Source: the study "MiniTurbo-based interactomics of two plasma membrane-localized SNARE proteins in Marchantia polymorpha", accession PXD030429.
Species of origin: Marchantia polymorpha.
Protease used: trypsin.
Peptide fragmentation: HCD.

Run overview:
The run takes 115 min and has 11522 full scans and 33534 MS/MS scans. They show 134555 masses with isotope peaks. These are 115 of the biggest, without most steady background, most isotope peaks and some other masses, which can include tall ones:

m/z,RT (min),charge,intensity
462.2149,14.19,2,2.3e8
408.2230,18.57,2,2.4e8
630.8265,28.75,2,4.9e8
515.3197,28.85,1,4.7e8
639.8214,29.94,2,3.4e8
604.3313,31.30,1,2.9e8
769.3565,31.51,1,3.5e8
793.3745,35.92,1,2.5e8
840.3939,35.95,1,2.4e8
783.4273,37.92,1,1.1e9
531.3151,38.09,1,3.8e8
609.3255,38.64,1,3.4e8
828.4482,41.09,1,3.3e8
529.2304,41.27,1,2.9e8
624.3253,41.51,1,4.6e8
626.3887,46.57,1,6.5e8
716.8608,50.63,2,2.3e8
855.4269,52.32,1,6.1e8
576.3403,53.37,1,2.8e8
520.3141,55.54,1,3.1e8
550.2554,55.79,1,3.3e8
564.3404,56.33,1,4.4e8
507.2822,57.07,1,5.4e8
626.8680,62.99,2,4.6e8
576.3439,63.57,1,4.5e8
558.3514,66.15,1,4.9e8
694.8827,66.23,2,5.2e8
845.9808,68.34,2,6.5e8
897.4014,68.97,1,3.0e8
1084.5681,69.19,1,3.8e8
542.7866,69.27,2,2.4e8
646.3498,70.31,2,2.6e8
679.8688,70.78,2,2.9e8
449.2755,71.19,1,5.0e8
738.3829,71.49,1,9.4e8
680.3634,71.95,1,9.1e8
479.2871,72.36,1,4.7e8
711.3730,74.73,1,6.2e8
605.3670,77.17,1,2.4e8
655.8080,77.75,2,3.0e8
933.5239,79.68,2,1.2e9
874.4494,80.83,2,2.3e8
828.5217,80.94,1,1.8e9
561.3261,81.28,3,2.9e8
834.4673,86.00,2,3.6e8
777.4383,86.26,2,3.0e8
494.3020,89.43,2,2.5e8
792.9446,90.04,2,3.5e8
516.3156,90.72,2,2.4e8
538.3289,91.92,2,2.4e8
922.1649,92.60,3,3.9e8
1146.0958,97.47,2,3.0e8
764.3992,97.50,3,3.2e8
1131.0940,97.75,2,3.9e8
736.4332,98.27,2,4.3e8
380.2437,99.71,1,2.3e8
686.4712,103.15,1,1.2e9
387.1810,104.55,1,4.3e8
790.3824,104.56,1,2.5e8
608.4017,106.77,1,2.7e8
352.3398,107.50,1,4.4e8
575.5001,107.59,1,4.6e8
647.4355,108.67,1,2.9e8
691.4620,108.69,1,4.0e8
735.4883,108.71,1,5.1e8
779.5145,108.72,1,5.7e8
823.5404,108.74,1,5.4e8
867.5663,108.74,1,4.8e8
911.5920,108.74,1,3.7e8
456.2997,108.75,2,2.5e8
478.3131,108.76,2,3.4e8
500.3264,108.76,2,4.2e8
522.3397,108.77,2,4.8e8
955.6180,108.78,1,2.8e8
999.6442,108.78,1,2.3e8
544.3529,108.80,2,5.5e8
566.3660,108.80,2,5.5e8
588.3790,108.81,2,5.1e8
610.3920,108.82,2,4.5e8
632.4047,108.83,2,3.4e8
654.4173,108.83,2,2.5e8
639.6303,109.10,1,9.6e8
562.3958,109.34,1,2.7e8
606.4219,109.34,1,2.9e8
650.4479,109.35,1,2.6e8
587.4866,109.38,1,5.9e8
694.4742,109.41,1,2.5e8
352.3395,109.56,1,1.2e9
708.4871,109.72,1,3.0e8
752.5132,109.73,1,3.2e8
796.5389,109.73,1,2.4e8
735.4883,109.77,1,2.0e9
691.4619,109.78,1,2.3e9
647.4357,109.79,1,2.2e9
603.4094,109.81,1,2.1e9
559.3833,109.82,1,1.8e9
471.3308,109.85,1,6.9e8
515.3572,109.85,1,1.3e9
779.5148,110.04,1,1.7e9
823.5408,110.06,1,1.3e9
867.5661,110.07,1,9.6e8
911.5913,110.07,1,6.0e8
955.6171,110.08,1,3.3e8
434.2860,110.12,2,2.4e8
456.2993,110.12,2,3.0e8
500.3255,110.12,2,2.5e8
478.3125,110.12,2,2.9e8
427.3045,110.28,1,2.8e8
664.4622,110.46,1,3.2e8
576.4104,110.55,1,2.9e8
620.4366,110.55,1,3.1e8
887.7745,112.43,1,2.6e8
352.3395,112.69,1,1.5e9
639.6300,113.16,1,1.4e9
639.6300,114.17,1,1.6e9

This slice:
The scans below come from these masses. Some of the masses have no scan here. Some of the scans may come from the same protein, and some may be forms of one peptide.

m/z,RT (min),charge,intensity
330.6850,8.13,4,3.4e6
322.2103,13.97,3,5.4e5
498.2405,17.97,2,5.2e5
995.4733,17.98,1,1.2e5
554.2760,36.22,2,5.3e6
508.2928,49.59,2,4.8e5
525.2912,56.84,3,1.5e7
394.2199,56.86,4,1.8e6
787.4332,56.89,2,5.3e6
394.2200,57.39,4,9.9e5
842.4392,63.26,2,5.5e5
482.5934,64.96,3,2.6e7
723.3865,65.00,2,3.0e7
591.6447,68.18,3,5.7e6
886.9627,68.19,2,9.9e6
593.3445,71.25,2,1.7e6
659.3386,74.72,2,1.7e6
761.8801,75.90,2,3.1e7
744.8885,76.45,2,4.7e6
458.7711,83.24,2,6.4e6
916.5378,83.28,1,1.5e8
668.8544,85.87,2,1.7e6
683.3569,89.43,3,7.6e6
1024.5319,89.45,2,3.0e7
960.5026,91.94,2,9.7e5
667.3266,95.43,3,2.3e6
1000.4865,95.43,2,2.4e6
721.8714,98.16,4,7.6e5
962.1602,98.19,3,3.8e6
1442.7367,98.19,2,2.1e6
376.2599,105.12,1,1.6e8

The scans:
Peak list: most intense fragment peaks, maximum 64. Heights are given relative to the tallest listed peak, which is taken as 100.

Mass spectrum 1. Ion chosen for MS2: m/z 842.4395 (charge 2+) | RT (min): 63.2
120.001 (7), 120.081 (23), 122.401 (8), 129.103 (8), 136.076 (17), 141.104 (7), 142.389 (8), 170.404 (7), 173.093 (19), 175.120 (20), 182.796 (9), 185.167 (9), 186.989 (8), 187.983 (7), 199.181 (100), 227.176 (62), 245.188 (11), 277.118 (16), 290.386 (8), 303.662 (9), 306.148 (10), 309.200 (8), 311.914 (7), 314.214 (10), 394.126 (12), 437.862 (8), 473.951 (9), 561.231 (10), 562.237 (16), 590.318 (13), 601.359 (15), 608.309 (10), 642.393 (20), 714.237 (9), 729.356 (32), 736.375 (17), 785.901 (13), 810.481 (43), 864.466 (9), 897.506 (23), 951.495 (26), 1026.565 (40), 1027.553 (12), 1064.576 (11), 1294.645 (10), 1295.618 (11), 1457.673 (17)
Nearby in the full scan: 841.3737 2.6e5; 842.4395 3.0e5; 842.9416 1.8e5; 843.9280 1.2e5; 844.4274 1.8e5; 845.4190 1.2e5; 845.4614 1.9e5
Candidate sequences: {"IIYDDLSKQAQAYR": 0.99}
Fragment matches: imm. Y 136.076; y1 175.120; a2 199.181; b2 227.176; int. YDD 394.126; y10²⁺ 590.318; y5 608.309; y12²⁺ 729.356; y6 736.375; y13²⁺ 785.901; y7 864.466; y8 951.495; y9 1064.576; y11 1294.645; y12 1457.673

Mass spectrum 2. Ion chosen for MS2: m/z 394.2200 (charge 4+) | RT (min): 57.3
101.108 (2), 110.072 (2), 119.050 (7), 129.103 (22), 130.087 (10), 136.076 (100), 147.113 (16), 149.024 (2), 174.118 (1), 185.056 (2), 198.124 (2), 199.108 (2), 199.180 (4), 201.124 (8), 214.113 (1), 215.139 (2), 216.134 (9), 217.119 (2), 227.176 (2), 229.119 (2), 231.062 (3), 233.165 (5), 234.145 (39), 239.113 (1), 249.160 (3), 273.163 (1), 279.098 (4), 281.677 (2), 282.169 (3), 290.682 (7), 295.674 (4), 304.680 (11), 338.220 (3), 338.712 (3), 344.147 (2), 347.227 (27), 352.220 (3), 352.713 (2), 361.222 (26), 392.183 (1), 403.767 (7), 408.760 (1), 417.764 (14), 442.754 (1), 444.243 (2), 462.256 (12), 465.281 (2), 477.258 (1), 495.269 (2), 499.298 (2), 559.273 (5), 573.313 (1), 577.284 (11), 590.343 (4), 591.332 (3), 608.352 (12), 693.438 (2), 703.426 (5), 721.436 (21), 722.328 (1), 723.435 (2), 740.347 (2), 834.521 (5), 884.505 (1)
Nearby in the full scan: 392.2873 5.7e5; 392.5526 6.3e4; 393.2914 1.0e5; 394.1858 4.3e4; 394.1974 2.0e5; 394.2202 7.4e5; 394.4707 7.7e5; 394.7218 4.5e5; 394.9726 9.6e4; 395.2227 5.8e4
Candidate sequences: {"KQHTLIIYDDLSK": 0.99}
Fragment matches: a1 101.108; imm. H 110.072; y1-H2O 129.103; y1-NH3 130.087; imm. Y 136.076; y1 147.113; y3²⁺ 174.118; int. LI-CO 199.180; int. LS 201.124; int. TL 215.139; y2-H2O 216.134; y2-NH3 217.119; int. LI 227.176; int. DL 229.119; int. DD 231.062; y2 234.145; int. HT 239.113; int. YD 279.098; b5-H2O²⁺ 295.674; b5²⁺ 304.680; int. DDL 344.147; y3 347.227; b6-H2O²⁺ 352.220; b6-NH3²⁺ 352.713; b6²⁺ 361.222; int. IYD 392.183; b7-H2O²⁺ 408.760; b7²⁺ 417.764; y4-H2O 444.243; y4 462.256; int. HTLI 465.281; b4-H2O 477.258; b4 495.269; b8²⁺ 499.298; y5-H2O 559.273; y5 577.284; b5-H2O 590.343; b5 608.352; a6 693.438; b6-H2O 703.426; b6 721.436; y6 740.347; b7 834.521

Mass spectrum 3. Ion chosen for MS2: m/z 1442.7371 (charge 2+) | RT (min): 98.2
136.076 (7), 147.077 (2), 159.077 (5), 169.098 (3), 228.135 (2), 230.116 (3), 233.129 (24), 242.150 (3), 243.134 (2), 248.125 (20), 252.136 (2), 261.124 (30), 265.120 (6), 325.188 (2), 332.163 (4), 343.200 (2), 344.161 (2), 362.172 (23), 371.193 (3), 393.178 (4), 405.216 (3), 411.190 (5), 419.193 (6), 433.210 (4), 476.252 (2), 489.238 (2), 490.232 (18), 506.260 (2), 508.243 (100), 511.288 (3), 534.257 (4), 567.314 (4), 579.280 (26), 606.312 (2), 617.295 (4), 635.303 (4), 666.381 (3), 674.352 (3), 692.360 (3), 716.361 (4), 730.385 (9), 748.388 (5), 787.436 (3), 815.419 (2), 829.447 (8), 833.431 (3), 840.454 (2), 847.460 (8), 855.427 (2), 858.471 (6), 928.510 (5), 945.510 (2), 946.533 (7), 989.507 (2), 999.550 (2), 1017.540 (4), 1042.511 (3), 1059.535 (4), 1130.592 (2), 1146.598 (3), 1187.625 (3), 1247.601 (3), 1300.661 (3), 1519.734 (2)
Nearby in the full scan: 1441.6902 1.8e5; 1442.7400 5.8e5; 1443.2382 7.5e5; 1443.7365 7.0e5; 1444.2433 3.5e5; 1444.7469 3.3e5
Candidate sequences: {"GALEYTIVVAETANSPATLQYLAPYTGA": 0.99}
Fragment matches: imm. Y 136.076; y2 147.077; int. TG 159.077; int. PA 169.098; y3-H2O 230.116; int. PY-CO 233.129; b3 242.150; int. LE 243.134; y3 248.125; int. PY 261.124; int. YT 265.120; int. APY 332.163; a4 343.200; int. PYT-H2O 344.161; int. PYT 362.172; b4 371.193; y4-H2O 393.178; int. LQY 405.216; y4 411.190; int. PYTG 419.193; int. APYT 433.210; int. QYLA 476.252; y5-H2O 490.232; a5 506.260; y5 508.243; int. PATLQ 511.288; b5 534.257; y6 579.280; b6-H2O 617.295; b6 635.303; y7-H2O 674.352; y7 692.360; b7-H2O 730.385; b7 748.388; b8-H2O 829.447; b8 847.460; y8 855.427; b9-H2O 928.510; b9 946.533; b10-H2O 999.550; b11 1146.598; b13-H2O 1300.661

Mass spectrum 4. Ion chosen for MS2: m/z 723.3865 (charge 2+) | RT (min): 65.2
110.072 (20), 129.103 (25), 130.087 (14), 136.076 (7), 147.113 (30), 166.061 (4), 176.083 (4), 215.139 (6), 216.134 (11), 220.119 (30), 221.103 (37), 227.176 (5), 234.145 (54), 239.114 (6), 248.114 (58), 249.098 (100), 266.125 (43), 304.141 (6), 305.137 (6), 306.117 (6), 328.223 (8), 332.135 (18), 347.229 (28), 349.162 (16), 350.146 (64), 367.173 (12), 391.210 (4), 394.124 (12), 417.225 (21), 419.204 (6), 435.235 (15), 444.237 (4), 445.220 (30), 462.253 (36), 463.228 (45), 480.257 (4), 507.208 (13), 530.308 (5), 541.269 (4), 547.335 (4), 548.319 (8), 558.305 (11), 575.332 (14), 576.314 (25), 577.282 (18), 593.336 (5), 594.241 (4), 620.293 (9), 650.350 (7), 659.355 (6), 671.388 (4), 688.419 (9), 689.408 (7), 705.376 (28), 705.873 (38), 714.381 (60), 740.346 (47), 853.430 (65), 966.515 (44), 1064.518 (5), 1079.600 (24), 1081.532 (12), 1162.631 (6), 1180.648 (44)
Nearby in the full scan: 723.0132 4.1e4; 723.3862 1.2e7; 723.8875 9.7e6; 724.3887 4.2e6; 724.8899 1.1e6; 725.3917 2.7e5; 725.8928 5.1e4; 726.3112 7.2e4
Relative to scan 2, the neutral mass is about 128.09 Da lighter. The peaks in common include scan 2's y1, y2, y3, y4, y5 and y6. Shifted by that mass: that scan's b4 to 367.173 (b3 here), b5 to 480.257 (b4 here), b6 to 593.336 (b5 here).
Candidate sequences: {"QHTLIIYDDLSK": 0.99}
Fragment matches: imm. H 110.072; y1-H2O 129.103; y1-NH3 130.087; imm. Y 136.076; y1 147.113; int. TL 215.139; y2-H2O 216.134; int. HT-H2O 221.103; int. LI 227.176; y2 234.145; int. HT 239.114; b2-H2O 248.114; b2-NH3 249.098; b2 266.125; int. TLI 328.223; y3 347.229; b3-H2O 349.162; b3-NH3 350.146; b3 367.173; int. YDD 394.124; y4 462.253; b4-NH3 463.228; b4 480.257; int. IYDD 507.208; b9-H2O²⁺ 541.269; b5-H2O 575.332; b5-NH3 576.314; y5 577.282; b5 593.336; y11-H2O²⁺ 650.350; y11²⁺ 659.355; b6-H2O 688.419; parent-H2O²⁺ 714.381; y6 740.346; y7 853.430; y8 966.515; y9 1079.600; b9-H2O 1081.532; y10-H2O 1162.631; y10 1180.648

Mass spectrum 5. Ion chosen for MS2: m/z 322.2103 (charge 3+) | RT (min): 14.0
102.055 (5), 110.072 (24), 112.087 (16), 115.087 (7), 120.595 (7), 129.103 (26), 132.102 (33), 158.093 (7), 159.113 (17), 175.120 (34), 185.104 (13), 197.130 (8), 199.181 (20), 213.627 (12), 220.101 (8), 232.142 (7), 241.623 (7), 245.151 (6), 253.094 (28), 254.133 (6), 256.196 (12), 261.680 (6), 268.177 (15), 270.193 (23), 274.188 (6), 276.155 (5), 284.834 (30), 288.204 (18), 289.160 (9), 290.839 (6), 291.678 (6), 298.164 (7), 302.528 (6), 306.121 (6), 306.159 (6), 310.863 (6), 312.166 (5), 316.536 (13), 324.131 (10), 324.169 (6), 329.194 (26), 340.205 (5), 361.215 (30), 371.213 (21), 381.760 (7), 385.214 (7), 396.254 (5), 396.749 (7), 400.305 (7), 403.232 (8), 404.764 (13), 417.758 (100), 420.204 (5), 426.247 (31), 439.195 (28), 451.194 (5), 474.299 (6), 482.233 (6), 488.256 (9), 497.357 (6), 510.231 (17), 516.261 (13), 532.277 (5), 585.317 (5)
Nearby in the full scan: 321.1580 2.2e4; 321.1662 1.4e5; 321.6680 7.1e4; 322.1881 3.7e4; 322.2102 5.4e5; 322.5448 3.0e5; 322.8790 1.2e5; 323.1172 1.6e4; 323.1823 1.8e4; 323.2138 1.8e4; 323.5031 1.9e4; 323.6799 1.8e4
Candidate sequences: {"LLRRPPGR": 0.98}
Fragment matches: imm. R-NH3 112.087; y1-NH3 158.093; y1 175.120; a2 199.181; y4²⁺ 213.627; y2 232.142; b4-NH3²⁺ 261.680; b4²⁺ 270.193; y5²⁺ 291.678; y3-NH3 312.166; parent-NH3³⁺ 316.536; y3 329.194; y6-NH3²⁺ 361.215; y7-NH3²⁺ 417.758; y4 426.247

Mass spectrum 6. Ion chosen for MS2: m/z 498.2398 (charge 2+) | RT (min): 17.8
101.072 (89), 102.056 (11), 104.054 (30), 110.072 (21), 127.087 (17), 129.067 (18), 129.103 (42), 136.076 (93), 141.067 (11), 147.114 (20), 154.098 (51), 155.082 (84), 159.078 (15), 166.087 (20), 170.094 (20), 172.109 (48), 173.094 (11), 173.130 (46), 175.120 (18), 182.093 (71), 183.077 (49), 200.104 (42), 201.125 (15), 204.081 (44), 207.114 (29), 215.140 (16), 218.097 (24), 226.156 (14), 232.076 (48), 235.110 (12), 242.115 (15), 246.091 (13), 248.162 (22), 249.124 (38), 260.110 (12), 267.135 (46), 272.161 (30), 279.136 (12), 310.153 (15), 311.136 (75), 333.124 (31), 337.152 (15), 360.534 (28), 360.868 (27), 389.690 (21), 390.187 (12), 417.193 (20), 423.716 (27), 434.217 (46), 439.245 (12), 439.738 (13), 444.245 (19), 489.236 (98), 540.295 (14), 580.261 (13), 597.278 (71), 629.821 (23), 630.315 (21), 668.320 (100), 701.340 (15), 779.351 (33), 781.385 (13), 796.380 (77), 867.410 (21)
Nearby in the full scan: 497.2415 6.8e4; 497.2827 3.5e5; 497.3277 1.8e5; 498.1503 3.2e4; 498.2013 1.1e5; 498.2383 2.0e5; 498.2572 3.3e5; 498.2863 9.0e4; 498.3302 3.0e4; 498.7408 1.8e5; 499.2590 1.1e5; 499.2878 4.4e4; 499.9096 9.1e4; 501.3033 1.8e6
Candidate sequences: {"QAQAYRQM": 0.99}
Fragment matches: a1 101.072; imm. M 104.054; imm. Y 136.076; a2 172.109; b2-H2O 182.093; b2-NH3 183.077; b2 200.104; int. AY-CO 207.114; int. AY 235.110; b3-H2O 310.153; b3-NH3 311.136; y3-NH3 417.193; b7²⁺ 423.716; y3 434.217; parent-H2O²⁺ 489.236; y4-NH3 580.261; y4 597.278; y5 668.320; b6-NH3 701.340; y6-NH3 779.351; y6 796.380; y7 867.410

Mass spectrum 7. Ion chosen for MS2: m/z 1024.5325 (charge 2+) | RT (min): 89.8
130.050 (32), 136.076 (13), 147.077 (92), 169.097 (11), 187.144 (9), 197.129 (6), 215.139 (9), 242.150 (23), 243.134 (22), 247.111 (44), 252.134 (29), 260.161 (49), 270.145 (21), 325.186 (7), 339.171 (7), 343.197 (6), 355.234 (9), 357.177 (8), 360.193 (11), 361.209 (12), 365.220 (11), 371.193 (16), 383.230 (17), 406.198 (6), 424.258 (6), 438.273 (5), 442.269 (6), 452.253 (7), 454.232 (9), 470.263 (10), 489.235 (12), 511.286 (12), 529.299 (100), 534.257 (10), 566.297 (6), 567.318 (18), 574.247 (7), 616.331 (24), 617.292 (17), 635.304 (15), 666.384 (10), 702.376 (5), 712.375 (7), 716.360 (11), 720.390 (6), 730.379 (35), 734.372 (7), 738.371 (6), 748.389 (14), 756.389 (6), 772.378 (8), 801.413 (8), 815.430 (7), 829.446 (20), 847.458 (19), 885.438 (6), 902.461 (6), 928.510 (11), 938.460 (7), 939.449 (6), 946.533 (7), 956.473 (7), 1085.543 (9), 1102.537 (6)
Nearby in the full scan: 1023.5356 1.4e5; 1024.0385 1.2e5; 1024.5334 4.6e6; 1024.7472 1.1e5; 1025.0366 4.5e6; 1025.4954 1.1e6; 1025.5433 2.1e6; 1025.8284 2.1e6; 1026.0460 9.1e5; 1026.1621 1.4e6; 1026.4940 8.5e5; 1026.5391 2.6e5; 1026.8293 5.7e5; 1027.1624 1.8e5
Against scan 3, the neutral mass is about 836.41 Da lighter. The peaks in common include that scan's b3, b4, b5, b6, b7, b8 and b9.
Candidate sequences: {"GALEYTIVVAETANSPATLQ": 0.99}
Fragment matches: y1-NH3 130.050; imm. Y 136.076; y1 147.077; int. PA 169.097; int. TI-CO 187.144; int. TI-H2O 197.129; int. TI 215.139; b3 242.150; y2-NH3 243.134; int. PAT-H2O 252.134; y2 260.161; int. PAT 270.145; y3-H2O 343.197; int. SPAT 357.177; y3 361.209; b4 371.193; int. PATL 383.230; int. LEY 406.198; y5-H2O 511.286; y5 529.299; b5 534.257; y6 616.331; b6-H2O 617.292; b6 635.304; a7 720.390; y7 730.379; b7 748.389; y8 801.413; b8-H2O 829.446; b8 847.458; y9-NH3 885.438; y9 902.461; b9-H2O 928.510; b9 946.533; y11 1102.537

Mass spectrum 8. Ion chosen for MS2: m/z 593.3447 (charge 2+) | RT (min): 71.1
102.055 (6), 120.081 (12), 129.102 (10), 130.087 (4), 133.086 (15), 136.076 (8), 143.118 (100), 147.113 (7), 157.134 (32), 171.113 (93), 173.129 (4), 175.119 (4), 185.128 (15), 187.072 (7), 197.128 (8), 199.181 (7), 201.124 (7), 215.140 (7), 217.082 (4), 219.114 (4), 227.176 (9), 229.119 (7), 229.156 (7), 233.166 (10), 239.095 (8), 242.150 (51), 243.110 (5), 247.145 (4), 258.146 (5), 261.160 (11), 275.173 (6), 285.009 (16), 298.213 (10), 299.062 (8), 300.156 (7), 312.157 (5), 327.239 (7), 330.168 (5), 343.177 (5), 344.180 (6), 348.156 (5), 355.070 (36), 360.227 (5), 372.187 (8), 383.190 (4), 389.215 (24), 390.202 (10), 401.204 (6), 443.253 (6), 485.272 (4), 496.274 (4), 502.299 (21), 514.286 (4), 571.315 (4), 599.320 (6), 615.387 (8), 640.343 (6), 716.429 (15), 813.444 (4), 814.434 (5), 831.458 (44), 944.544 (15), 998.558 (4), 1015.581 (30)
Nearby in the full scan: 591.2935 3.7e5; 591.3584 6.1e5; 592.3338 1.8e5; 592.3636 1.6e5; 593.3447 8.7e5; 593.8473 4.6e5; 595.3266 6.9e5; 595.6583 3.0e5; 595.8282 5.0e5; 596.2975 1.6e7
Candidate sequences: {"AVAIDTILNQK": 0.99}
Fragment matches: y1-H2O 129.102; y1-NH3 130.087; a2 143.118; y1 147.113; int. AI-CO 157.134; b2 171.113; int. AI 185.128; int. TI-H2O 197.128; int. IL-CO 199.181; int. ID-CO 201.124; int. TI 215.140; int. DT 217.082; int. IL 227.176; int. ID 229.119; b3 242.150; int. NQ 243.110; y2-NH3 258.146; y2 275.173; int. AID 300.156; int. IDT-H2O 312.157; int. IDT 330.168; y3-NH3 372.187; y3 389.215; int. AIDT 401.204; int. IDTI 443.253; y4-NH3 485.272; y4 502.299; b6 571.315; y5 615.387; y6 716.429; y7-H2O 813.444; y7-NH3 814.434; y7 831.458; y8 944.544; y9-NH3 998.558; y9 1015.581

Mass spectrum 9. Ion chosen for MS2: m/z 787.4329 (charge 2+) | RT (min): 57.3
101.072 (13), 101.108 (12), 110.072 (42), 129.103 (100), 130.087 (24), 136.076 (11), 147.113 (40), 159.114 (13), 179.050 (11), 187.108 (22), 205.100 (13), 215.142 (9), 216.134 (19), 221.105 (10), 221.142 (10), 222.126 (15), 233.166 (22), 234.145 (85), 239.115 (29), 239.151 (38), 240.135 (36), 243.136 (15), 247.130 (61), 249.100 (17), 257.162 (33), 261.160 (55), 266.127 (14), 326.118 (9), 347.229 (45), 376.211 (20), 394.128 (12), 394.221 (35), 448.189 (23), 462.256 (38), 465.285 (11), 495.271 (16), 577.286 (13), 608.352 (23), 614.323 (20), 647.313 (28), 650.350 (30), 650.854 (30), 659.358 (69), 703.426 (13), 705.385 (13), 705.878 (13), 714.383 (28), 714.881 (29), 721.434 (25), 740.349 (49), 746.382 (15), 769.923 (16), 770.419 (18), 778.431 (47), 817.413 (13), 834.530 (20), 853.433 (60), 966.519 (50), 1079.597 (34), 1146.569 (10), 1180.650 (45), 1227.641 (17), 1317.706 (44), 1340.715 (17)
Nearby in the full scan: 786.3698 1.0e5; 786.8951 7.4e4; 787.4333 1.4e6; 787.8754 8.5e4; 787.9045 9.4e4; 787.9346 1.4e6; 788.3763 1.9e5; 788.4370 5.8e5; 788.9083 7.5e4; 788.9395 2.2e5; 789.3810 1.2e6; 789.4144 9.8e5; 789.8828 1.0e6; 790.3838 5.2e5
Same neutral mass as scan 2, at another charge and at about the same time. The peaks in common include scan 2's b6, b7, y1, y2, y3, y4, y5 and y6.
Candidate sequences: {"KQHTLIIYDDLSK": 0.99}
Fragment matches: imm. Q 101.072; a1 101.108; imm. H 110.072; y1-H2O 129.103; y1-NH3 130.087; imm. Y 136.076; y1 147.113; int. TL 215.142; y2-H2O 216.134; int. HT-H2O 221.105; y2 234.145; int. HT 239.115; b2-H2O 239.151; b2-NH3 240.135; b2 257.162; int. QH 266.127; y3 347.229; b3-H2O 376.211; int. YDD 394.128; b3 394.221; y4 462.256; int. HTLI 465.285; b4 495.271; y5 577.286; b5 608.352; b10²⁺ 614.323; y11-H2O²⁺ 650.350; y11-H2O²⁺ isotope 650.854; y11²⁺ 659.358; b6-H2O 703.426; b12-H2O²⁺ 705.385; b12²⁺ 714.383; y12-NH3²⁺ 714.881; b6 721.434; y6 740.349; parent-H2O²⁺ 778.431; b7 834.530; y7 853.433; y8 966.519; y9 1079.597; y10 1180.650; b10 1227.641; y11 1317.706; b11 1340.715

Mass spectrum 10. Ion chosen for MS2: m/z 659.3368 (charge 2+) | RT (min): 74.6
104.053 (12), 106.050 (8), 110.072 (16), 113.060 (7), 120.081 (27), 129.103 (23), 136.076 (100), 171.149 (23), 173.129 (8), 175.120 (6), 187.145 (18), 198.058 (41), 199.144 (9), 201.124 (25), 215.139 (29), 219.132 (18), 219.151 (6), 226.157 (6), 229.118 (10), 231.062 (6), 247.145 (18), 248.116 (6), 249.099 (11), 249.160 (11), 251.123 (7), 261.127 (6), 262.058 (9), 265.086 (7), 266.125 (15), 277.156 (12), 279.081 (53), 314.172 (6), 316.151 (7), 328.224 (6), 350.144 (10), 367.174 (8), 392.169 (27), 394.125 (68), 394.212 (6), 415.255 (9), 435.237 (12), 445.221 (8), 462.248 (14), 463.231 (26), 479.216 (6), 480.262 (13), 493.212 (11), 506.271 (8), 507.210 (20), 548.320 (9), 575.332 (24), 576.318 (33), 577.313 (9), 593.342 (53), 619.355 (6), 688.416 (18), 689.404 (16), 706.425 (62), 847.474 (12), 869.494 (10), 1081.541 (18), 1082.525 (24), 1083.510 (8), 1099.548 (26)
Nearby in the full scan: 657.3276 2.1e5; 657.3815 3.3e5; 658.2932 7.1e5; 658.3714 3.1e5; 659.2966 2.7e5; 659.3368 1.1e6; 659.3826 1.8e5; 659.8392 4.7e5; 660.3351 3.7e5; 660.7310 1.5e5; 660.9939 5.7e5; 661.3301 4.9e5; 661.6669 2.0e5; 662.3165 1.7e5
Relative to scan 4, this peptide measures about 128.10 Da lighter. The peaks in common include scan 4's b2, b3, b4 and b5. Shifted by that mass: scan 4's y2 to 106.050 (y1 here), y3 to 219.132 (y2 here).
Candidate sequences: {"QHTLIIYDDLS": 0.99}
Fragment matches: y1 106.050; imm. H 110.072; imm. Y 136.076; int. TL-CO 187.145; y2-H2O 201.124; int. TL 215.139; y2 219.132; int. DL 229.118; int. DD 231.062; b2-H2O 248.116; b2-NH3 249.099; int. IY-CO 249.160; b2 266.125; int. IY 277.156; y3-H2O 316.151; int. TLI 328.224; b3-NH3 350.144; b3 367.174; int. YDD 394.125; b4-H2O 462.248; b4-NH3 463.231; b4 480.262; int. IYDD 507.210; b5-H2O 575.332; b5-NH3 576.318; b5 593.342; b6-H2O 688.416; b6-NH3 689.404; b6 706.425; b7 869.494; b9-H2O 1081.541; b9-NH3 1082.525; b9 1099.548

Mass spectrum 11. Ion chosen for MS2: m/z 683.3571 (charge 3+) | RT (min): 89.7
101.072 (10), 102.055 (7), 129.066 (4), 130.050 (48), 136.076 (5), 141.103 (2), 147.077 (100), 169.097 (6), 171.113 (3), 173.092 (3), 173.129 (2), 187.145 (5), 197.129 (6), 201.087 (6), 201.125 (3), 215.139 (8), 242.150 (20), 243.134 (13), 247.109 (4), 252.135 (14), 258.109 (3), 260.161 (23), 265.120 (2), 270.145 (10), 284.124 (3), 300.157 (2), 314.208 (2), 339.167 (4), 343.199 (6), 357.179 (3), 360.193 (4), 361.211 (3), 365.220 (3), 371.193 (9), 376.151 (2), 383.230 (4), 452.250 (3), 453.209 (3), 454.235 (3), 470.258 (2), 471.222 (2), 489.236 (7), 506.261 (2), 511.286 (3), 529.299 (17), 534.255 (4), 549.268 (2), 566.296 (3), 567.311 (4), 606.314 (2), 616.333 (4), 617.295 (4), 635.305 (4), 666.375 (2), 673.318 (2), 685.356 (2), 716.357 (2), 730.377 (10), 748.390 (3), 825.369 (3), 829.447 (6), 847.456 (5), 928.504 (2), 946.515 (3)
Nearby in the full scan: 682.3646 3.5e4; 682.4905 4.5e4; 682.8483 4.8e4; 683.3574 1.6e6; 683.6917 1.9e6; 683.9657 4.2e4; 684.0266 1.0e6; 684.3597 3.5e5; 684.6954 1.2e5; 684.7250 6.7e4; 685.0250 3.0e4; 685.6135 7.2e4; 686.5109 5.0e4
The same neutral mass as scan 7, at another charge and at about the same time. Shared peaks include scan 7's b7, b8, y1, y2, y3, y5, y6 and y7.
Candidate sequences: {"GALEYTIVVAETANSPATLQ": 0.99}
Fragment matches: a2 101.072; imm. E 102.055; b2 129.066; y1-NH3 130.050; imm. Y 136.076; int. PA-CO 141.103; y1 147.077; int. PA 169.097; int. VA 171.113; int. TA 173.092; int. TI-CO 187.145; int. TI-H2O 197.129; int. AE 201.087; int. TI 215.139; b3 242.150; y2-NH3 243.134; int. YT-H2O 247.109; int. PAT-H2O 252.135; y2 260.161; int. YT 265.120; int. PAT 270.145; int. VAE 300.157; int. TIV 314.208; y3-H2O 343.199; int. SPAT 357.179; y3 361.211; b4 371.193; int. PATL 383.230; a5 506.261; y5-H2O 511.286; y5 529.299; b5 534.255; y6 616.333; b6-H2O 617.295; b6 635.305; y7 730.377; b7 748.390; b8-H2O 829.447; b8 847.456

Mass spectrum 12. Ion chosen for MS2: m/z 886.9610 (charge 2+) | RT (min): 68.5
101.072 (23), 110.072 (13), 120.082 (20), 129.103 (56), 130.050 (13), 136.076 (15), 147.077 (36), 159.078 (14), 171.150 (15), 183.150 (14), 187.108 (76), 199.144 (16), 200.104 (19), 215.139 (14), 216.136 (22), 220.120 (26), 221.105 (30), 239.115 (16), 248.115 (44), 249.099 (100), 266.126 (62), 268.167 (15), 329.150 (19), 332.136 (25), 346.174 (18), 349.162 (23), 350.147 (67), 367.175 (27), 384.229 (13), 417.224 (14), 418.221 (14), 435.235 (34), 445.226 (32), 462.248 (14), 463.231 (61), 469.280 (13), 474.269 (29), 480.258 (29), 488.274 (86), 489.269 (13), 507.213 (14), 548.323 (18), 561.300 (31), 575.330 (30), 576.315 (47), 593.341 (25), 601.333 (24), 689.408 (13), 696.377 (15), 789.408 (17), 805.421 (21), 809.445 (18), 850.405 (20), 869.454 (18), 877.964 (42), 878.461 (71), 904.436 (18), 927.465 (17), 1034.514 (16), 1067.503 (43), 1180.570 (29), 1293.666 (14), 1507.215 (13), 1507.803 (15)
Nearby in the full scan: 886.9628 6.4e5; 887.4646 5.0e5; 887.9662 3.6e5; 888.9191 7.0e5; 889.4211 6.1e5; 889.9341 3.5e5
Compared with scan 4, the neutral mass is about 327.15 Da heavier. Recurring here: that scan's b2, b3, b4 and b5. Moved by the same mass: scan 4's y1 to 474.269 (y4 here), y2 to 561.300 (y5 here), y4 to 789.408 (y7 here), y5 to 904.436 (y8 here), y6 to 1067.503 (y9 here).
Candidate sequences: {"QHTLIIYDDLSKQAQ": 0.99}
Fragment matches: a1 101.072; imm. H 110.072; y1-NH3 130.050; imm. Y 136.076; y1 147.077; y2-H2O 200.104; int. TL 215.139; int. SK 216.136; int. HT-H2O 221.105; int. HT 239.115; b2-H2O 248.115; b2-NH3 249.099; b2 266.126; y3-NH3 329.150; y3 346.174; b3-H2O 349.162; b3-NH3 350.147; b3 367.175; b4-H2O 462.248; b4-NH3 463.231; y4 474.269; b4 480.258; int. IYDD 507.213; y5 561.300; b5-H2O 575.330; b5-NH3 576.315; b5 593.341; b6-NH3 689.408; y7 789.408; b14-NH3²⁺ 805.421; parent-H2O²⁺ 877.964; parent-NH3²⁺ 878.461; y8 904.436; y9 1067.503; y10 1180.570; y11 1293.666; y13 1507.803

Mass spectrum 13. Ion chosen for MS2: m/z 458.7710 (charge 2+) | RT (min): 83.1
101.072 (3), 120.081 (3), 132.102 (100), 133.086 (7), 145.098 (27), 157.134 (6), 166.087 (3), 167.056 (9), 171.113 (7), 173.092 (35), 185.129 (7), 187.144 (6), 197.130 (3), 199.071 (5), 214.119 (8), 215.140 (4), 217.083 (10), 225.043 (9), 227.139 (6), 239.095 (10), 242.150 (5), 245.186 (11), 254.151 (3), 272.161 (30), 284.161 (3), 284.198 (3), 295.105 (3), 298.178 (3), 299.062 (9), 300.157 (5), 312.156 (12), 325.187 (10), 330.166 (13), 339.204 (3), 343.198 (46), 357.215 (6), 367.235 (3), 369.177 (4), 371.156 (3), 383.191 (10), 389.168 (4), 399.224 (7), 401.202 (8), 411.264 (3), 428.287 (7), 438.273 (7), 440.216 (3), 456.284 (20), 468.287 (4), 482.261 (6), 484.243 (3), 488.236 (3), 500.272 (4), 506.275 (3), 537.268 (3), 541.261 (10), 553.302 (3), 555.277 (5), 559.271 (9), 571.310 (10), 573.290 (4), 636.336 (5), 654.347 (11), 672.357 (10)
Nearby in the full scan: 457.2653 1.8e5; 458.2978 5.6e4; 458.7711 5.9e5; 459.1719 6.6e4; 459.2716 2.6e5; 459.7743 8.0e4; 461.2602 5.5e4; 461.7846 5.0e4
Candidate sequences: {"TAVAIDTIL": 0.99}
Fragment matches: y1 132.102; a2 145.098; int. AI-CO 157.134; int. AV 171.113; b2 173.092; int. AI 185.129; int. TI-CO 187.144; int. TI-H2O 197.130; int. DT-H2O 199.071; int. TI 215.140; int. DT 217.083; int. AVA 242.150; y2 245.186; b3-H2O 254.151; b3 272.161; int. VAI 284.198; int. AID 300.157; int. IDT-H2O 312.156; b4-H2O 325.187; int. IDT 330.166; b4 343.198; int. VAID 399.224; int. AIDT 401.202; a5 428.287; b5-H2O 438.273; b5 456.284; b6-H2O 553.302; b6 571.310; b7-H2O 654.347; b7 672.357

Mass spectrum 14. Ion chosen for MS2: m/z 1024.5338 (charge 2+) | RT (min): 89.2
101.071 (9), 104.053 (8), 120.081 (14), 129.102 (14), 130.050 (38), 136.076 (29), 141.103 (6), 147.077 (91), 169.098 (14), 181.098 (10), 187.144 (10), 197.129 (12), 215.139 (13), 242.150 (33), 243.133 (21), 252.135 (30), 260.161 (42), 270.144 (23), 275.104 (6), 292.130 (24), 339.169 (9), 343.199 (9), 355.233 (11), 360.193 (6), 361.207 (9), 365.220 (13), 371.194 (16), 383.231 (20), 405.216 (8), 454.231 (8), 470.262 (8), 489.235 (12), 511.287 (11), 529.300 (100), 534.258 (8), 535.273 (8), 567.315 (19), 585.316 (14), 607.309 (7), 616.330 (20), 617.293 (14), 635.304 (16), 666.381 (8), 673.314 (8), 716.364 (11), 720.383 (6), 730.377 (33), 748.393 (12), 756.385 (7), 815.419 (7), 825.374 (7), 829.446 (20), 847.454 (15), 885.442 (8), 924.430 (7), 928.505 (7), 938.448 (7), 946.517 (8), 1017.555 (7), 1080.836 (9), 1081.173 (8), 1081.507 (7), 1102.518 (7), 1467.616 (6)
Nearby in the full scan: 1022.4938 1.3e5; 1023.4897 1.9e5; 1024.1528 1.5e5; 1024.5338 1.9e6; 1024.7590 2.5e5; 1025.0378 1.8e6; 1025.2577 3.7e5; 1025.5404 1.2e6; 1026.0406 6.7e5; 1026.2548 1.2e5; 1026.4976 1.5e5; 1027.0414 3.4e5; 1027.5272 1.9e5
Same precursor as scan 7. The peaks in common include scan 7's b9, y1, y2, y3, y5, y6, y7 and y11.
Candidate sequences: {"GALEYTIVVAETANSPATLQ": 0.99}
Fragment matches: a2 101.071; y1-NH3 130.050; imm. Y 136.076; int. PA-CO 141.103; y1 147.077; int. PA 169.098; int. TI-CO 187.144; int. TI-H2O 197.129; int. TI 215.139; b3 242.150; y2-NH3 243.133; int. PAT-H2O 252.135; y2 260.161; int. PAT 270.144; y3-H2O 343.199; y3 361.207; b4 371.194; int. PATL 383.231; y5-H2O 511.287; y5 529.300; b5 534.258; a6 607.309; y6 616.330; b6-H2O 617.293; b6 635.304; y7 730.377; b7 748.393; b8-H2O 829.446; b8 847.454; y9-NH3 885.442; b9-H2O 928.505; b9 946.517; b10 1017.555; y11 1102.518

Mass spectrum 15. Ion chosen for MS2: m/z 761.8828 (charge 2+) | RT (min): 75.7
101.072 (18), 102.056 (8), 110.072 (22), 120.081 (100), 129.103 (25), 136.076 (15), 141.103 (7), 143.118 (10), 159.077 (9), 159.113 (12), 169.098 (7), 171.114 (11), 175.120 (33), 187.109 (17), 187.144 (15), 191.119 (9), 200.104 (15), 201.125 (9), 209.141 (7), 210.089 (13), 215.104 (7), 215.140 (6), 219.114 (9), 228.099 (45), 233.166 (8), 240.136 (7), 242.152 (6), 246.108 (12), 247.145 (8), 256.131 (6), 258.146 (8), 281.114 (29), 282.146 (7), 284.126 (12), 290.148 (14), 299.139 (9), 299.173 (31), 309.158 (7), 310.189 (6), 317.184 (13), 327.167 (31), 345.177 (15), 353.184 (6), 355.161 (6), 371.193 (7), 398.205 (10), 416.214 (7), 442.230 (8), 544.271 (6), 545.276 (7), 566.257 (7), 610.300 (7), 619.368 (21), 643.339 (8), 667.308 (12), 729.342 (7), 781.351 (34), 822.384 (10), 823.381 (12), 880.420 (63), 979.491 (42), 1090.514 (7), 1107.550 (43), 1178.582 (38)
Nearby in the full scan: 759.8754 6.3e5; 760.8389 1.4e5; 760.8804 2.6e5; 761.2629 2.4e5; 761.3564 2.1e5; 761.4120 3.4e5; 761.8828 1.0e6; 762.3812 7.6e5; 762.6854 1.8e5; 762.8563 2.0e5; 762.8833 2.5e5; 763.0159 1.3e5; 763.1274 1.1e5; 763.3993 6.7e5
Candidate sequences: {"ASSVAQVVNTFEDR": 0.99}
Fragment matches: imm. Q 101.072; imm. E 102.056; imm. F 120.081; int. VA-CO 143.118; b2 159.077; int. SV-CO 159.113; int. SV-H2O 169.098; int. VA 171.114; y1 175.120; int. SV 187.109; int. AQ 200.104; b3-H2O 228.099; int. SVA-H2O 240.136; b3 246.108; int. SVA 258.146; y2 290.148; int. VAQ 299.173; a4 317.184; b4-H2O 327.167; b4 345.177; b5-H2O 398.205; b5 416.214; b6 544.271; y9-H2O²⁺ 545.276; y4 566.257; b7 643.339; y5 667.308; y6 781.351; y7 880.420; y8 979.491; y9-NH3 1090.514; y9 1107.550; y10 1178.582

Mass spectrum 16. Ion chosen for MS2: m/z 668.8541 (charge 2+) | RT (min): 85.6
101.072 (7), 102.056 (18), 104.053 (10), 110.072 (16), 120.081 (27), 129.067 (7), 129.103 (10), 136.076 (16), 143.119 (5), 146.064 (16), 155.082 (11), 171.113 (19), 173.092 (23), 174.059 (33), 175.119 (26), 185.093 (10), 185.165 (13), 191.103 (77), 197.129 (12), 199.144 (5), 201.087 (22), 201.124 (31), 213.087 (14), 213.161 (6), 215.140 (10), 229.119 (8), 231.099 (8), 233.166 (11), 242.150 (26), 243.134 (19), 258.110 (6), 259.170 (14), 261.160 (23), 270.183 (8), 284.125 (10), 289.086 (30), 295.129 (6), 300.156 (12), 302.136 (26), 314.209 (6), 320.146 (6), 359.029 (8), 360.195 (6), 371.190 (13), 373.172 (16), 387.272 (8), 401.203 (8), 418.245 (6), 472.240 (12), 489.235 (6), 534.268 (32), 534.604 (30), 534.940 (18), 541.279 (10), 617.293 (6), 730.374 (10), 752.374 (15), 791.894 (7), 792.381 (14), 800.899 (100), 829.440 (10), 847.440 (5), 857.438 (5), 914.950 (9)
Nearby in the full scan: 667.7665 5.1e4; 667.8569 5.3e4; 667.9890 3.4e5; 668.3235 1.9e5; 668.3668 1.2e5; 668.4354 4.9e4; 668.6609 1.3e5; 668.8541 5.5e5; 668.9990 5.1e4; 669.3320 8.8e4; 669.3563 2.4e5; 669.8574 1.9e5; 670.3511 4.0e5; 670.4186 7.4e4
Compared with scan 11, this peptide measures about 711.36 Da lighter. Recurring here: scan 11's b2, b3 and b4.
Candidate sequences: {"GALEYTIVVAETA": 0.99}
Fragment matches: a2 101.072; imm. E 102.056; b2 129.067; imm. Y 136.076; y2-H2O 173.092; y2 191.103; b3 242.150; int. VVA 270.183; int. VAE 300.156; y3-H2O 302.136; int. TIV 314.209; y3 320.146; b4 371.190; y4-H2O 373.172; int. VAET 401.203; y5-H2O 472.240; b6-H2O 617.293; b7-H2O 730.374; b8-H2O 829.440

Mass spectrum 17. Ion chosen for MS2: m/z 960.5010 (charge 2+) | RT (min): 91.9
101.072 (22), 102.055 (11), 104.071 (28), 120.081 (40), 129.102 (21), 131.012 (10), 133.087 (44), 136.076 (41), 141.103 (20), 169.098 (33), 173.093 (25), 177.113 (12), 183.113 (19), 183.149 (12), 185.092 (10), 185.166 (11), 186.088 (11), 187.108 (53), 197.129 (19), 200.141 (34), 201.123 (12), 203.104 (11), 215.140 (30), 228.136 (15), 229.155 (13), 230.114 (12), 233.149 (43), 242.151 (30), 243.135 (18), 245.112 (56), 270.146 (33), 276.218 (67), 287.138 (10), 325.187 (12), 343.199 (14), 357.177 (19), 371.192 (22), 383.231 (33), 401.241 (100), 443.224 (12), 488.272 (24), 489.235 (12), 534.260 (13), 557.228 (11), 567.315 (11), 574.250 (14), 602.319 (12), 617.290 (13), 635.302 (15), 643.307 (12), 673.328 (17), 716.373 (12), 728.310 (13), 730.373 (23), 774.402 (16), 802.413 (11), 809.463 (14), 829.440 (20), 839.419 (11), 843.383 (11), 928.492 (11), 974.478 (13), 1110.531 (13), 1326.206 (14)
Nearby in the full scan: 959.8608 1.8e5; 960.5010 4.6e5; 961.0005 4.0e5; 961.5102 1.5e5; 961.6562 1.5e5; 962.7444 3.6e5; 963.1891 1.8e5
Compared with scan 11, the neutral mass is about 128.06 Da lighter. Shared peaks include scan 11's b3, b4, b5 and b6. Moved by the same mass: that scan's y3 to 233.149 (y2 here), y5 to 401.241 (y4 here), y6 to 488.272 (y5 here), y7 to 602.319 (y6 here).
Candidate sequences: {"GALEYTIVVAETANSPATL": 0.99}
Fragment matches: a2 101.072; imm. E 102.055; imm. Y 136.076; y2-H2O 215.140; y2 233.149; b3 242.151; int. PAT 270.146; int. TAN 287.138; a4 343.199; int. SPAT 357.177; b4 371.192; y4-H2O 383.231; y4 401.241; y5 488.272; b5 534.260; y6 602.319; b6-H2O 617.290; b6 635.302; b7-H2O 730.373; y8 774.402; b8-H2O 829.440; y10 974.478

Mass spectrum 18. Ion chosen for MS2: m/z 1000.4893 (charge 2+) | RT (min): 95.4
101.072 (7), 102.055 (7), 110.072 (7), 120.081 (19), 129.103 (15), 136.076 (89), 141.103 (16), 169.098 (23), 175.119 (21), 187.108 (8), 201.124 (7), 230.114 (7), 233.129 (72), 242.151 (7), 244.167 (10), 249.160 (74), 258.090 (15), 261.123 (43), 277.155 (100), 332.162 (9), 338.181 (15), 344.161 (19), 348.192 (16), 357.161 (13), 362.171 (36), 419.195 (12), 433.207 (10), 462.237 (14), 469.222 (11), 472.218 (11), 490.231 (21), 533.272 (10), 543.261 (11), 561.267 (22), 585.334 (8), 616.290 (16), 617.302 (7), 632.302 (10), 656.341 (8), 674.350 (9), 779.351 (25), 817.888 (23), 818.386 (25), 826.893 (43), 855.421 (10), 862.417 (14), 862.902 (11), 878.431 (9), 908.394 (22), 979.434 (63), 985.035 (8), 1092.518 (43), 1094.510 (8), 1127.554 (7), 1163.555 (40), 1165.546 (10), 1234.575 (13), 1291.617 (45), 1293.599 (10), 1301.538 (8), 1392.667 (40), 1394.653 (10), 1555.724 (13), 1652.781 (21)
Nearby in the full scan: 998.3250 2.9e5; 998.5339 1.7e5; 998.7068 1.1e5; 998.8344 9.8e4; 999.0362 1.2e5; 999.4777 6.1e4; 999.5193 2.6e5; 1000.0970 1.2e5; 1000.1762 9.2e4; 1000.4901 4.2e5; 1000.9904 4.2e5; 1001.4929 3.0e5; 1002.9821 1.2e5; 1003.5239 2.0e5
Candidate sequences: {"YLAPYTGAALAEYFMYR": 0.99}
Fragment matches: imm. E 102.055; imm. F 120.081; imm. Y 136.076; int. AP-CO 141.103; int. AP 169.098; y1 175.119; int. TGA 230.114; int. PY-CO 233.129; a2 249.160; int. PY 261.123; b2 277.155; int. APY 332.162; y2 338.181; int. PYT-H2O 344.161; b3 348.192; int. PYT 362.171; int. PYTG 419.195; int. APYT 433.207; y3 469.222; int. PYTGA 490.231; int. PYTGAA 561.267; y4 616.290; y5 779.351; y14-H2O²⁺ 817.888; y14-NH3²⁺ 818.386; y14²⁺ 826.893; y15²⁺ 862.417; y6 908.394; y7 979.434; y8 1092.518; y9 1163.555; y10 1234.575; y11 1291.617; y12 1392.667; y13 1555.724; y14 1652.781

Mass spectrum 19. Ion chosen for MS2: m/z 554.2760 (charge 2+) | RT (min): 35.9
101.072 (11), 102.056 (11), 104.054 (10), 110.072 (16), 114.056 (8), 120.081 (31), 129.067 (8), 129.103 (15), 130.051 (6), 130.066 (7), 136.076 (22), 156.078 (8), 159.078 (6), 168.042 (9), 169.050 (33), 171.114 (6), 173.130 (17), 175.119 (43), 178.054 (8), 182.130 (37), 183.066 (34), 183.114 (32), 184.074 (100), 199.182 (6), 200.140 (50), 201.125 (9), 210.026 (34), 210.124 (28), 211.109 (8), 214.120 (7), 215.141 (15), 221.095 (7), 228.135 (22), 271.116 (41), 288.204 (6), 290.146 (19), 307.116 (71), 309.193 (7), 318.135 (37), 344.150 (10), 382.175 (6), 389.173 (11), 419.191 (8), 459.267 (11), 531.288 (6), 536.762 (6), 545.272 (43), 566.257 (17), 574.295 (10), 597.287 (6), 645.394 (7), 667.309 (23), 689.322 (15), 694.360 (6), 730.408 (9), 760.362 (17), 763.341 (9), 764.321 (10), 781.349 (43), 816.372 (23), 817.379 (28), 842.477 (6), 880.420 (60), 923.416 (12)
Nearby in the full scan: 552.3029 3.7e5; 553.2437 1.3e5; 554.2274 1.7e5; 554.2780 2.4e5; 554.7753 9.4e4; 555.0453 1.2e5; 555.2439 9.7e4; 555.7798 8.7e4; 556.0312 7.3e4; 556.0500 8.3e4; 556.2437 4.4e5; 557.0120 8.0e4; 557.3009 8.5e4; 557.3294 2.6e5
Relative to scan 15, this peptide measures about 415.21 Da lighter. The peaks in common include that scan's y1, y2, y4, y5, y6 and y7.
Candidate sequences: {"QVVNTFEDR": 0.99}
Fragment matches: a1 101.072; imm. E 102.056; imm. F 120.081; y1 175.119; a2 200.140; b2-H2O 210.124; b2-NH3 211.109; b2 228.135; y2 290.146; b3-H2O 309.193; y6-H2O²⁺ 382.175; y3 419.191; parent-H2O²⁺ 545.272; y4 566.257; y5 667.309; y6-H2O 763.341; y6-NH3 764.321; y6 781.349; y7 880.420

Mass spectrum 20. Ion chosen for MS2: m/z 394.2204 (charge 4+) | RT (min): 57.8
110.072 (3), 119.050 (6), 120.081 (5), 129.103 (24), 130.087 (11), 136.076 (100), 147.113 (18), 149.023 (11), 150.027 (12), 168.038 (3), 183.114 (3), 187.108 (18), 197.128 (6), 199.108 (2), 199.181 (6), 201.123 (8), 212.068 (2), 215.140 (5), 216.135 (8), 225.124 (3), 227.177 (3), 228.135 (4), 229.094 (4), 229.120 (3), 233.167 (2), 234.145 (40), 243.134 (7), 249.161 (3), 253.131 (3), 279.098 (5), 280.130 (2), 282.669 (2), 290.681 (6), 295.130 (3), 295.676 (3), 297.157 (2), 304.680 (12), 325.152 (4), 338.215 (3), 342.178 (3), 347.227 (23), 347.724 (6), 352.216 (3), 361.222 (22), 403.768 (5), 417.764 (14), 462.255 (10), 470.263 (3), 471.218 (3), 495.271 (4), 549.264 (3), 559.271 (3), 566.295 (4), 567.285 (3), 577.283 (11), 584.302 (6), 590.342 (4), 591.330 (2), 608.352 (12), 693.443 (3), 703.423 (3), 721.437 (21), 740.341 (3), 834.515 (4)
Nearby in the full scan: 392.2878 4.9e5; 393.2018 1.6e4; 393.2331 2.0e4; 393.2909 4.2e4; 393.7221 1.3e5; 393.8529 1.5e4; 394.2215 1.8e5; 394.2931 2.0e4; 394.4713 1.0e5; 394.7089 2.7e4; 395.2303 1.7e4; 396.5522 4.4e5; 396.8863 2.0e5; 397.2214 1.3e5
Same neutral mass as scan 9, in a different charge state and at about the same time. Recurring here: that scan's b6, b7, y1, y2, y3, y4, y5 and y6.
Candidate sequences: {"KQHTLIIYDDLSK": 0.99}
Fragment matches: imm. H 110.072; b2-H2O²⁺ 120.081; y1-H2O 129.103; y1-NH3 130.087; imm. Y 136.076; y1 147.113; int. LS-H2O 183.114; int. TL-H2O 197.128; int. LI-CO 199.181; int. LS 201.123; int. TL 215.140; y2-H2O 216.135; int. LI 227.177; int. DL 229.120; y2 234.145; int. YD 279.098; b5-H2O²⁺ 295.676; b5²⁺ 304.680; y3 347.227; b6-H2O²⁺ 352.216; b6²⁺ 361.222; b7²⁺ 417.764; y4 462.255; b4 495.271; y5-H2O 559.271; y5 577.283; b5-H2O 590.342; b5-NH3 591.330; b5 608.352; a6 693.443; b6-H2O 703.423; b6 721.437; y6 740.341; b7 834.515

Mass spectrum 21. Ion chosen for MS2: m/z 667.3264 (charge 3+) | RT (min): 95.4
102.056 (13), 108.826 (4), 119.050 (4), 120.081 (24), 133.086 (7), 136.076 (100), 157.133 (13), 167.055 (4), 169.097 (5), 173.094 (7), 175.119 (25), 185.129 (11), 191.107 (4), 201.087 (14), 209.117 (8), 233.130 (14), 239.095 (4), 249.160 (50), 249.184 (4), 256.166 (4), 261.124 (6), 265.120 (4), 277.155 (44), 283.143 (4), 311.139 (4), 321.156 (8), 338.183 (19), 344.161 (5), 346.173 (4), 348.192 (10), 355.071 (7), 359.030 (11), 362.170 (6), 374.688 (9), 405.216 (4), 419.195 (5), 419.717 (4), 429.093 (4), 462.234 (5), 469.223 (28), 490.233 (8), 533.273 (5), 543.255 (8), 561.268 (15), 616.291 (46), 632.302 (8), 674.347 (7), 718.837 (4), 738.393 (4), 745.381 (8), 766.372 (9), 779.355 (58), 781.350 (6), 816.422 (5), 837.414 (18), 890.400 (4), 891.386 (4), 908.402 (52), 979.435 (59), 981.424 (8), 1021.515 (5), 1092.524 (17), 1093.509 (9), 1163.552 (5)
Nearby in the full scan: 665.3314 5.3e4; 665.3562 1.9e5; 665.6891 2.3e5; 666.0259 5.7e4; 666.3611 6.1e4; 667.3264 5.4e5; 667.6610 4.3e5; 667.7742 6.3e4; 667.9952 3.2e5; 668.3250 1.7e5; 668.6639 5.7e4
Same neutral mass as scan 18, in a different charge state and at about the same time. The peaks in common include that scan's y2, y3, y4, y5, y6, y7, y8 and y9.
Candidate sequences: {"YLAPYTGAALAEYFMYR": 0.99}
Fragment matches: imm. E 102.056; imm. F 120.081; imm. Y 136.076; int. LA-CO 157.133; int. AP 169.097; int. AE-CO 173.094; y1 175.119; int. LA 185.129; int. AE 201.087; int. PY-CO 233.130; a2 249.160; int. AAL 256.166; int. PY 261.124; int. YT 265.120; b2 277.155; int. YF-CO 283.143; int. YF 311.139; y2-NH3 321.156; y2 338.183; int. PYT-H2O 344.161; b3 348.192; int. PYT 362.170; int. PYTG 419.195; y3 469.223; int. PYTGA 490.233; int. PYTGAA 561.268; y4 616.291; b7 766.372; y5 779.355; b8 837.414; y6 908.402; y7 979.435; y8 1092.524; y9 1163.552

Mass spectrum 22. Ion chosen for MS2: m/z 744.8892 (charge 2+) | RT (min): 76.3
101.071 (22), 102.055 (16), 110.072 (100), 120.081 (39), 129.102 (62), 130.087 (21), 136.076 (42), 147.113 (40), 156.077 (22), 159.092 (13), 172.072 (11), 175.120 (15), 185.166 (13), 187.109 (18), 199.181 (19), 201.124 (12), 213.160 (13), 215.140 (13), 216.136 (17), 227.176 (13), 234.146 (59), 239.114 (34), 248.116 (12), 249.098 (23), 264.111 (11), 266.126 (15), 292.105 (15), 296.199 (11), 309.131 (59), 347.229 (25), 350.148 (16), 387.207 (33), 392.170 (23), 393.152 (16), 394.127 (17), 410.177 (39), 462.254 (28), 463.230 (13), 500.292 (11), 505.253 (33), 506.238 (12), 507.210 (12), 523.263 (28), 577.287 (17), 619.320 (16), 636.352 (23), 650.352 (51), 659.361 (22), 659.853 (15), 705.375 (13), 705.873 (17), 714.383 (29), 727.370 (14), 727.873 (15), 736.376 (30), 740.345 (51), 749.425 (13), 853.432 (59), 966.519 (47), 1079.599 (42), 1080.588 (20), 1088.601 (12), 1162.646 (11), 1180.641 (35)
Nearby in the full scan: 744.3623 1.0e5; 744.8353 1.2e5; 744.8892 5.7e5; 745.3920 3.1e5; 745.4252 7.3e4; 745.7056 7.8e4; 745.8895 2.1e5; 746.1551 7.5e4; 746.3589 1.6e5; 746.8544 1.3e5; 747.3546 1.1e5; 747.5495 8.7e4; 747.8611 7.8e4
Against scan 4, the neutral mass is about 43.01 Da heavier. Recurring here: that scan's y4, y5, y6, y7, y8, y9, y10 and y11²⁺. Shifted by that mass: scan 4's b2 to 309.131, b3 to 410.177, b4 to 523.263, b5 to 636.352.
Candidate sequences: {"[+43.0058]-QHTLIIYDDLSK": 0.85}
Fragment matches: imm. Q 101.071; imm. H 110.072; y1-H2O 129.102; y1-NH3 130.087; imm. Y 136.076; y1 147.113; b1 172.072; int. LI-CO 199.181; int. LS 201.124; int. TL 215.140; y2-H2O 216.136; int. LI 227.176; y2 234.146; int. HT 239.114; b2-NH3 292.105; b2 309.131; y3 347.229; b3-H2O 392.170; b3-NH3 393.152; int. YDD 394.127; b3 410.177; y4 462.254; b4-H2O 505.253; b4-NH3 506.238; int. IYDD 507.210; b4 523.263; y5 577.287; b5-NH3 619.320; b5 636.352; y11-H2O²⁺ 650.352; y11²⁺ 659.361; parent-NH3²⁺ 736.376; y6 740.345; b6 749.425; y7 853.432; y8 966.519; y9 1079.599; y10-H2O 1162.646; y10 1180.641

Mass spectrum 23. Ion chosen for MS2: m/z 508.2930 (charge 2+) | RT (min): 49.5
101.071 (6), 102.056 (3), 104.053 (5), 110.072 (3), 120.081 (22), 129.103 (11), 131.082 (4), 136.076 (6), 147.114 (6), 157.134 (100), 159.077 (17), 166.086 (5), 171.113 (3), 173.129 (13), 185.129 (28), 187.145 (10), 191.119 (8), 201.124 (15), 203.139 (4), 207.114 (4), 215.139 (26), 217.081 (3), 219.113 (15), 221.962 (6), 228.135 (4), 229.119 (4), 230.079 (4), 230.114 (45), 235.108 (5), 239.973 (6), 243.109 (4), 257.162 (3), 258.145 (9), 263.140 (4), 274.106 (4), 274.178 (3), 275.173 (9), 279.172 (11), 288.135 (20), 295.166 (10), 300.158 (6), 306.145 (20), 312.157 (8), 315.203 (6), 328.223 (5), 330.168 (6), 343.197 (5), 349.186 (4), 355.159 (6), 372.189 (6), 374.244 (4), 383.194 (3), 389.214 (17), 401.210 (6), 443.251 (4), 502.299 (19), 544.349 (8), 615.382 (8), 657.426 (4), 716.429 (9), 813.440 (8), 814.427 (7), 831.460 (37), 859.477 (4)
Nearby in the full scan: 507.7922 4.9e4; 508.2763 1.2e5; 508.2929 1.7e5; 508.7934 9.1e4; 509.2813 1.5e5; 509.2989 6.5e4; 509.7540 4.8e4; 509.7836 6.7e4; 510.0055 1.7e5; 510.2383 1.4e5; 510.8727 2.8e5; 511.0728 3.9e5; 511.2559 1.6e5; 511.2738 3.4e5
Relative to scan 8, this peptide measures about 170.10 Da lighter. The peaks in common include that scan's y1, y2, y3, y4, y5, y6 and y7. Moved by the same mass: scan 8's b6 to 401.210 (b4 here).
Candidate sequences: {"AIDTILNQK": 0.99}
Fragment matches: imm. Q 101.071; y1-H2O 129.103; y1 147.114; a2 157.134; b2 185.129; int. TI-CO 187.145; int. ID-CO 201.124; int. TI 215.139; int. DT 217.081; int. LN 228.135; int. ID 229.119; int. NQ 243.109; y2-H2O 257.162; y2-NH3 258.145; y2 275.173; b3 300.158; int. IDT-H2O 312.157; int. TIL 328.223; int. IDT 330.168; y3-NH3 372.189; b4-H2O 383.194; y3 389.214; b4 401.210; int. IDTI 443.251; y4 502.299; y5 615.382; y6 716.429; y7-H2O 813.440; y7-NH3 814.427; y7 831.460

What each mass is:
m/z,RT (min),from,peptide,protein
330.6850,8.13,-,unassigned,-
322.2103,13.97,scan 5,LLRRPPGR,atpA
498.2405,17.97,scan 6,QAQAYRQM,atpA
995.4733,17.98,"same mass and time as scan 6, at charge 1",QAQAYRQM,atpA
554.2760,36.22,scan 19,QVVNTFEDR,atpA
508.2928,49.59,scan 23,AIDTILNQK,atpA
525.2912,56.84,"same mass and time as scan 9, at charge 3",KQHTLIIYDDLSK,atpA
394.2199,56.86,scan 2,KQHTLIIYDDLSK,atpA
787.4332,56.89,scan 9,KQHTLIIYDDLSK,atpA
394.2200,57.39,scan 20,KQHTLIIYDDLSK,atpA
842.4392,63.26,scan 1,IIYDDLSKQAQAYR,atpA
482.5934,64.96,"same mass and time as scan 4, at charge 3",QHTLIIYDDLSK,atpA
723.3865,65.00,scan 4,QHTLIIYDDLSK,atpA
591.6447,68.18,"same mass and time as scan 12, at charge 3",QHTLIIYDDLSKQAQ,atpA
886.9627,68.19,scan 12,QHTLIIYDDLSKQAQ,atpA
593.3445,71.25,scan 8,AVAIDTILNQK,atpA
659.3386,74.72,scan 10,QHTLIIYDDLS,atpA
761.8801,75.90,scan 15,ASSVAQVVNTFEDR,atpA
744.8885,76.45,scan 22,[+43.0058]-QHTLIIYDDLSK,atpA
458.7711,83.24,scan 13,TAVAIDTIL,atpA
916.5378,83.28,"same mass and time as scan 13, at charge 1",TAVAIDTIL,atpA
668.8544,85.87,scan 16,GALEYTIVVAETA,atpA
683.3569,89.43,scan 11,GALEYTIVVAETANSPATLQ,atpA
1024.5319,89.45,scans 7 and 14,GALEYTIVVAETANSPATLQ,atpA
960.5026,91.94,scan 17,GALEYTIVVAETANSPATL,atpA
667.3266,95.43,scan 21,YLAPYTGAALAEYFMYR,atpA
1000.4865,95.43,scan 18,YLAPYTGAALAEYFMYR,atpA
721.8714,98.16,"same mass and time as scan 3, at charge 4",GALEYTIVVAETANSPATLQYLAPYTGA,atpA
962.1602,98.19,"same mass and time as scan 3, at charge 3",GALEYTIVVAETANSPATLQYLAPYTGA,atpA
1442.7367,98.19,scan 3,GALEYTIVVAETANSPATLQYLAPYTGA,atpA
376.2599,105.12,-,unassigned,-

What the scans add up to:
- Scans 1, 2, 3, 4, 5, 6, 7, 8, 9, 10, 11, 12, 13, 14, 15, 16, 17, 18, 19, 20, 21, 22 and 23: 17 peptides of ATP synthase subunit alpha, chloroplastic (atpA, P06283). These scans cover residues 177-188, 203-274 and 277-284 of its 507 residues.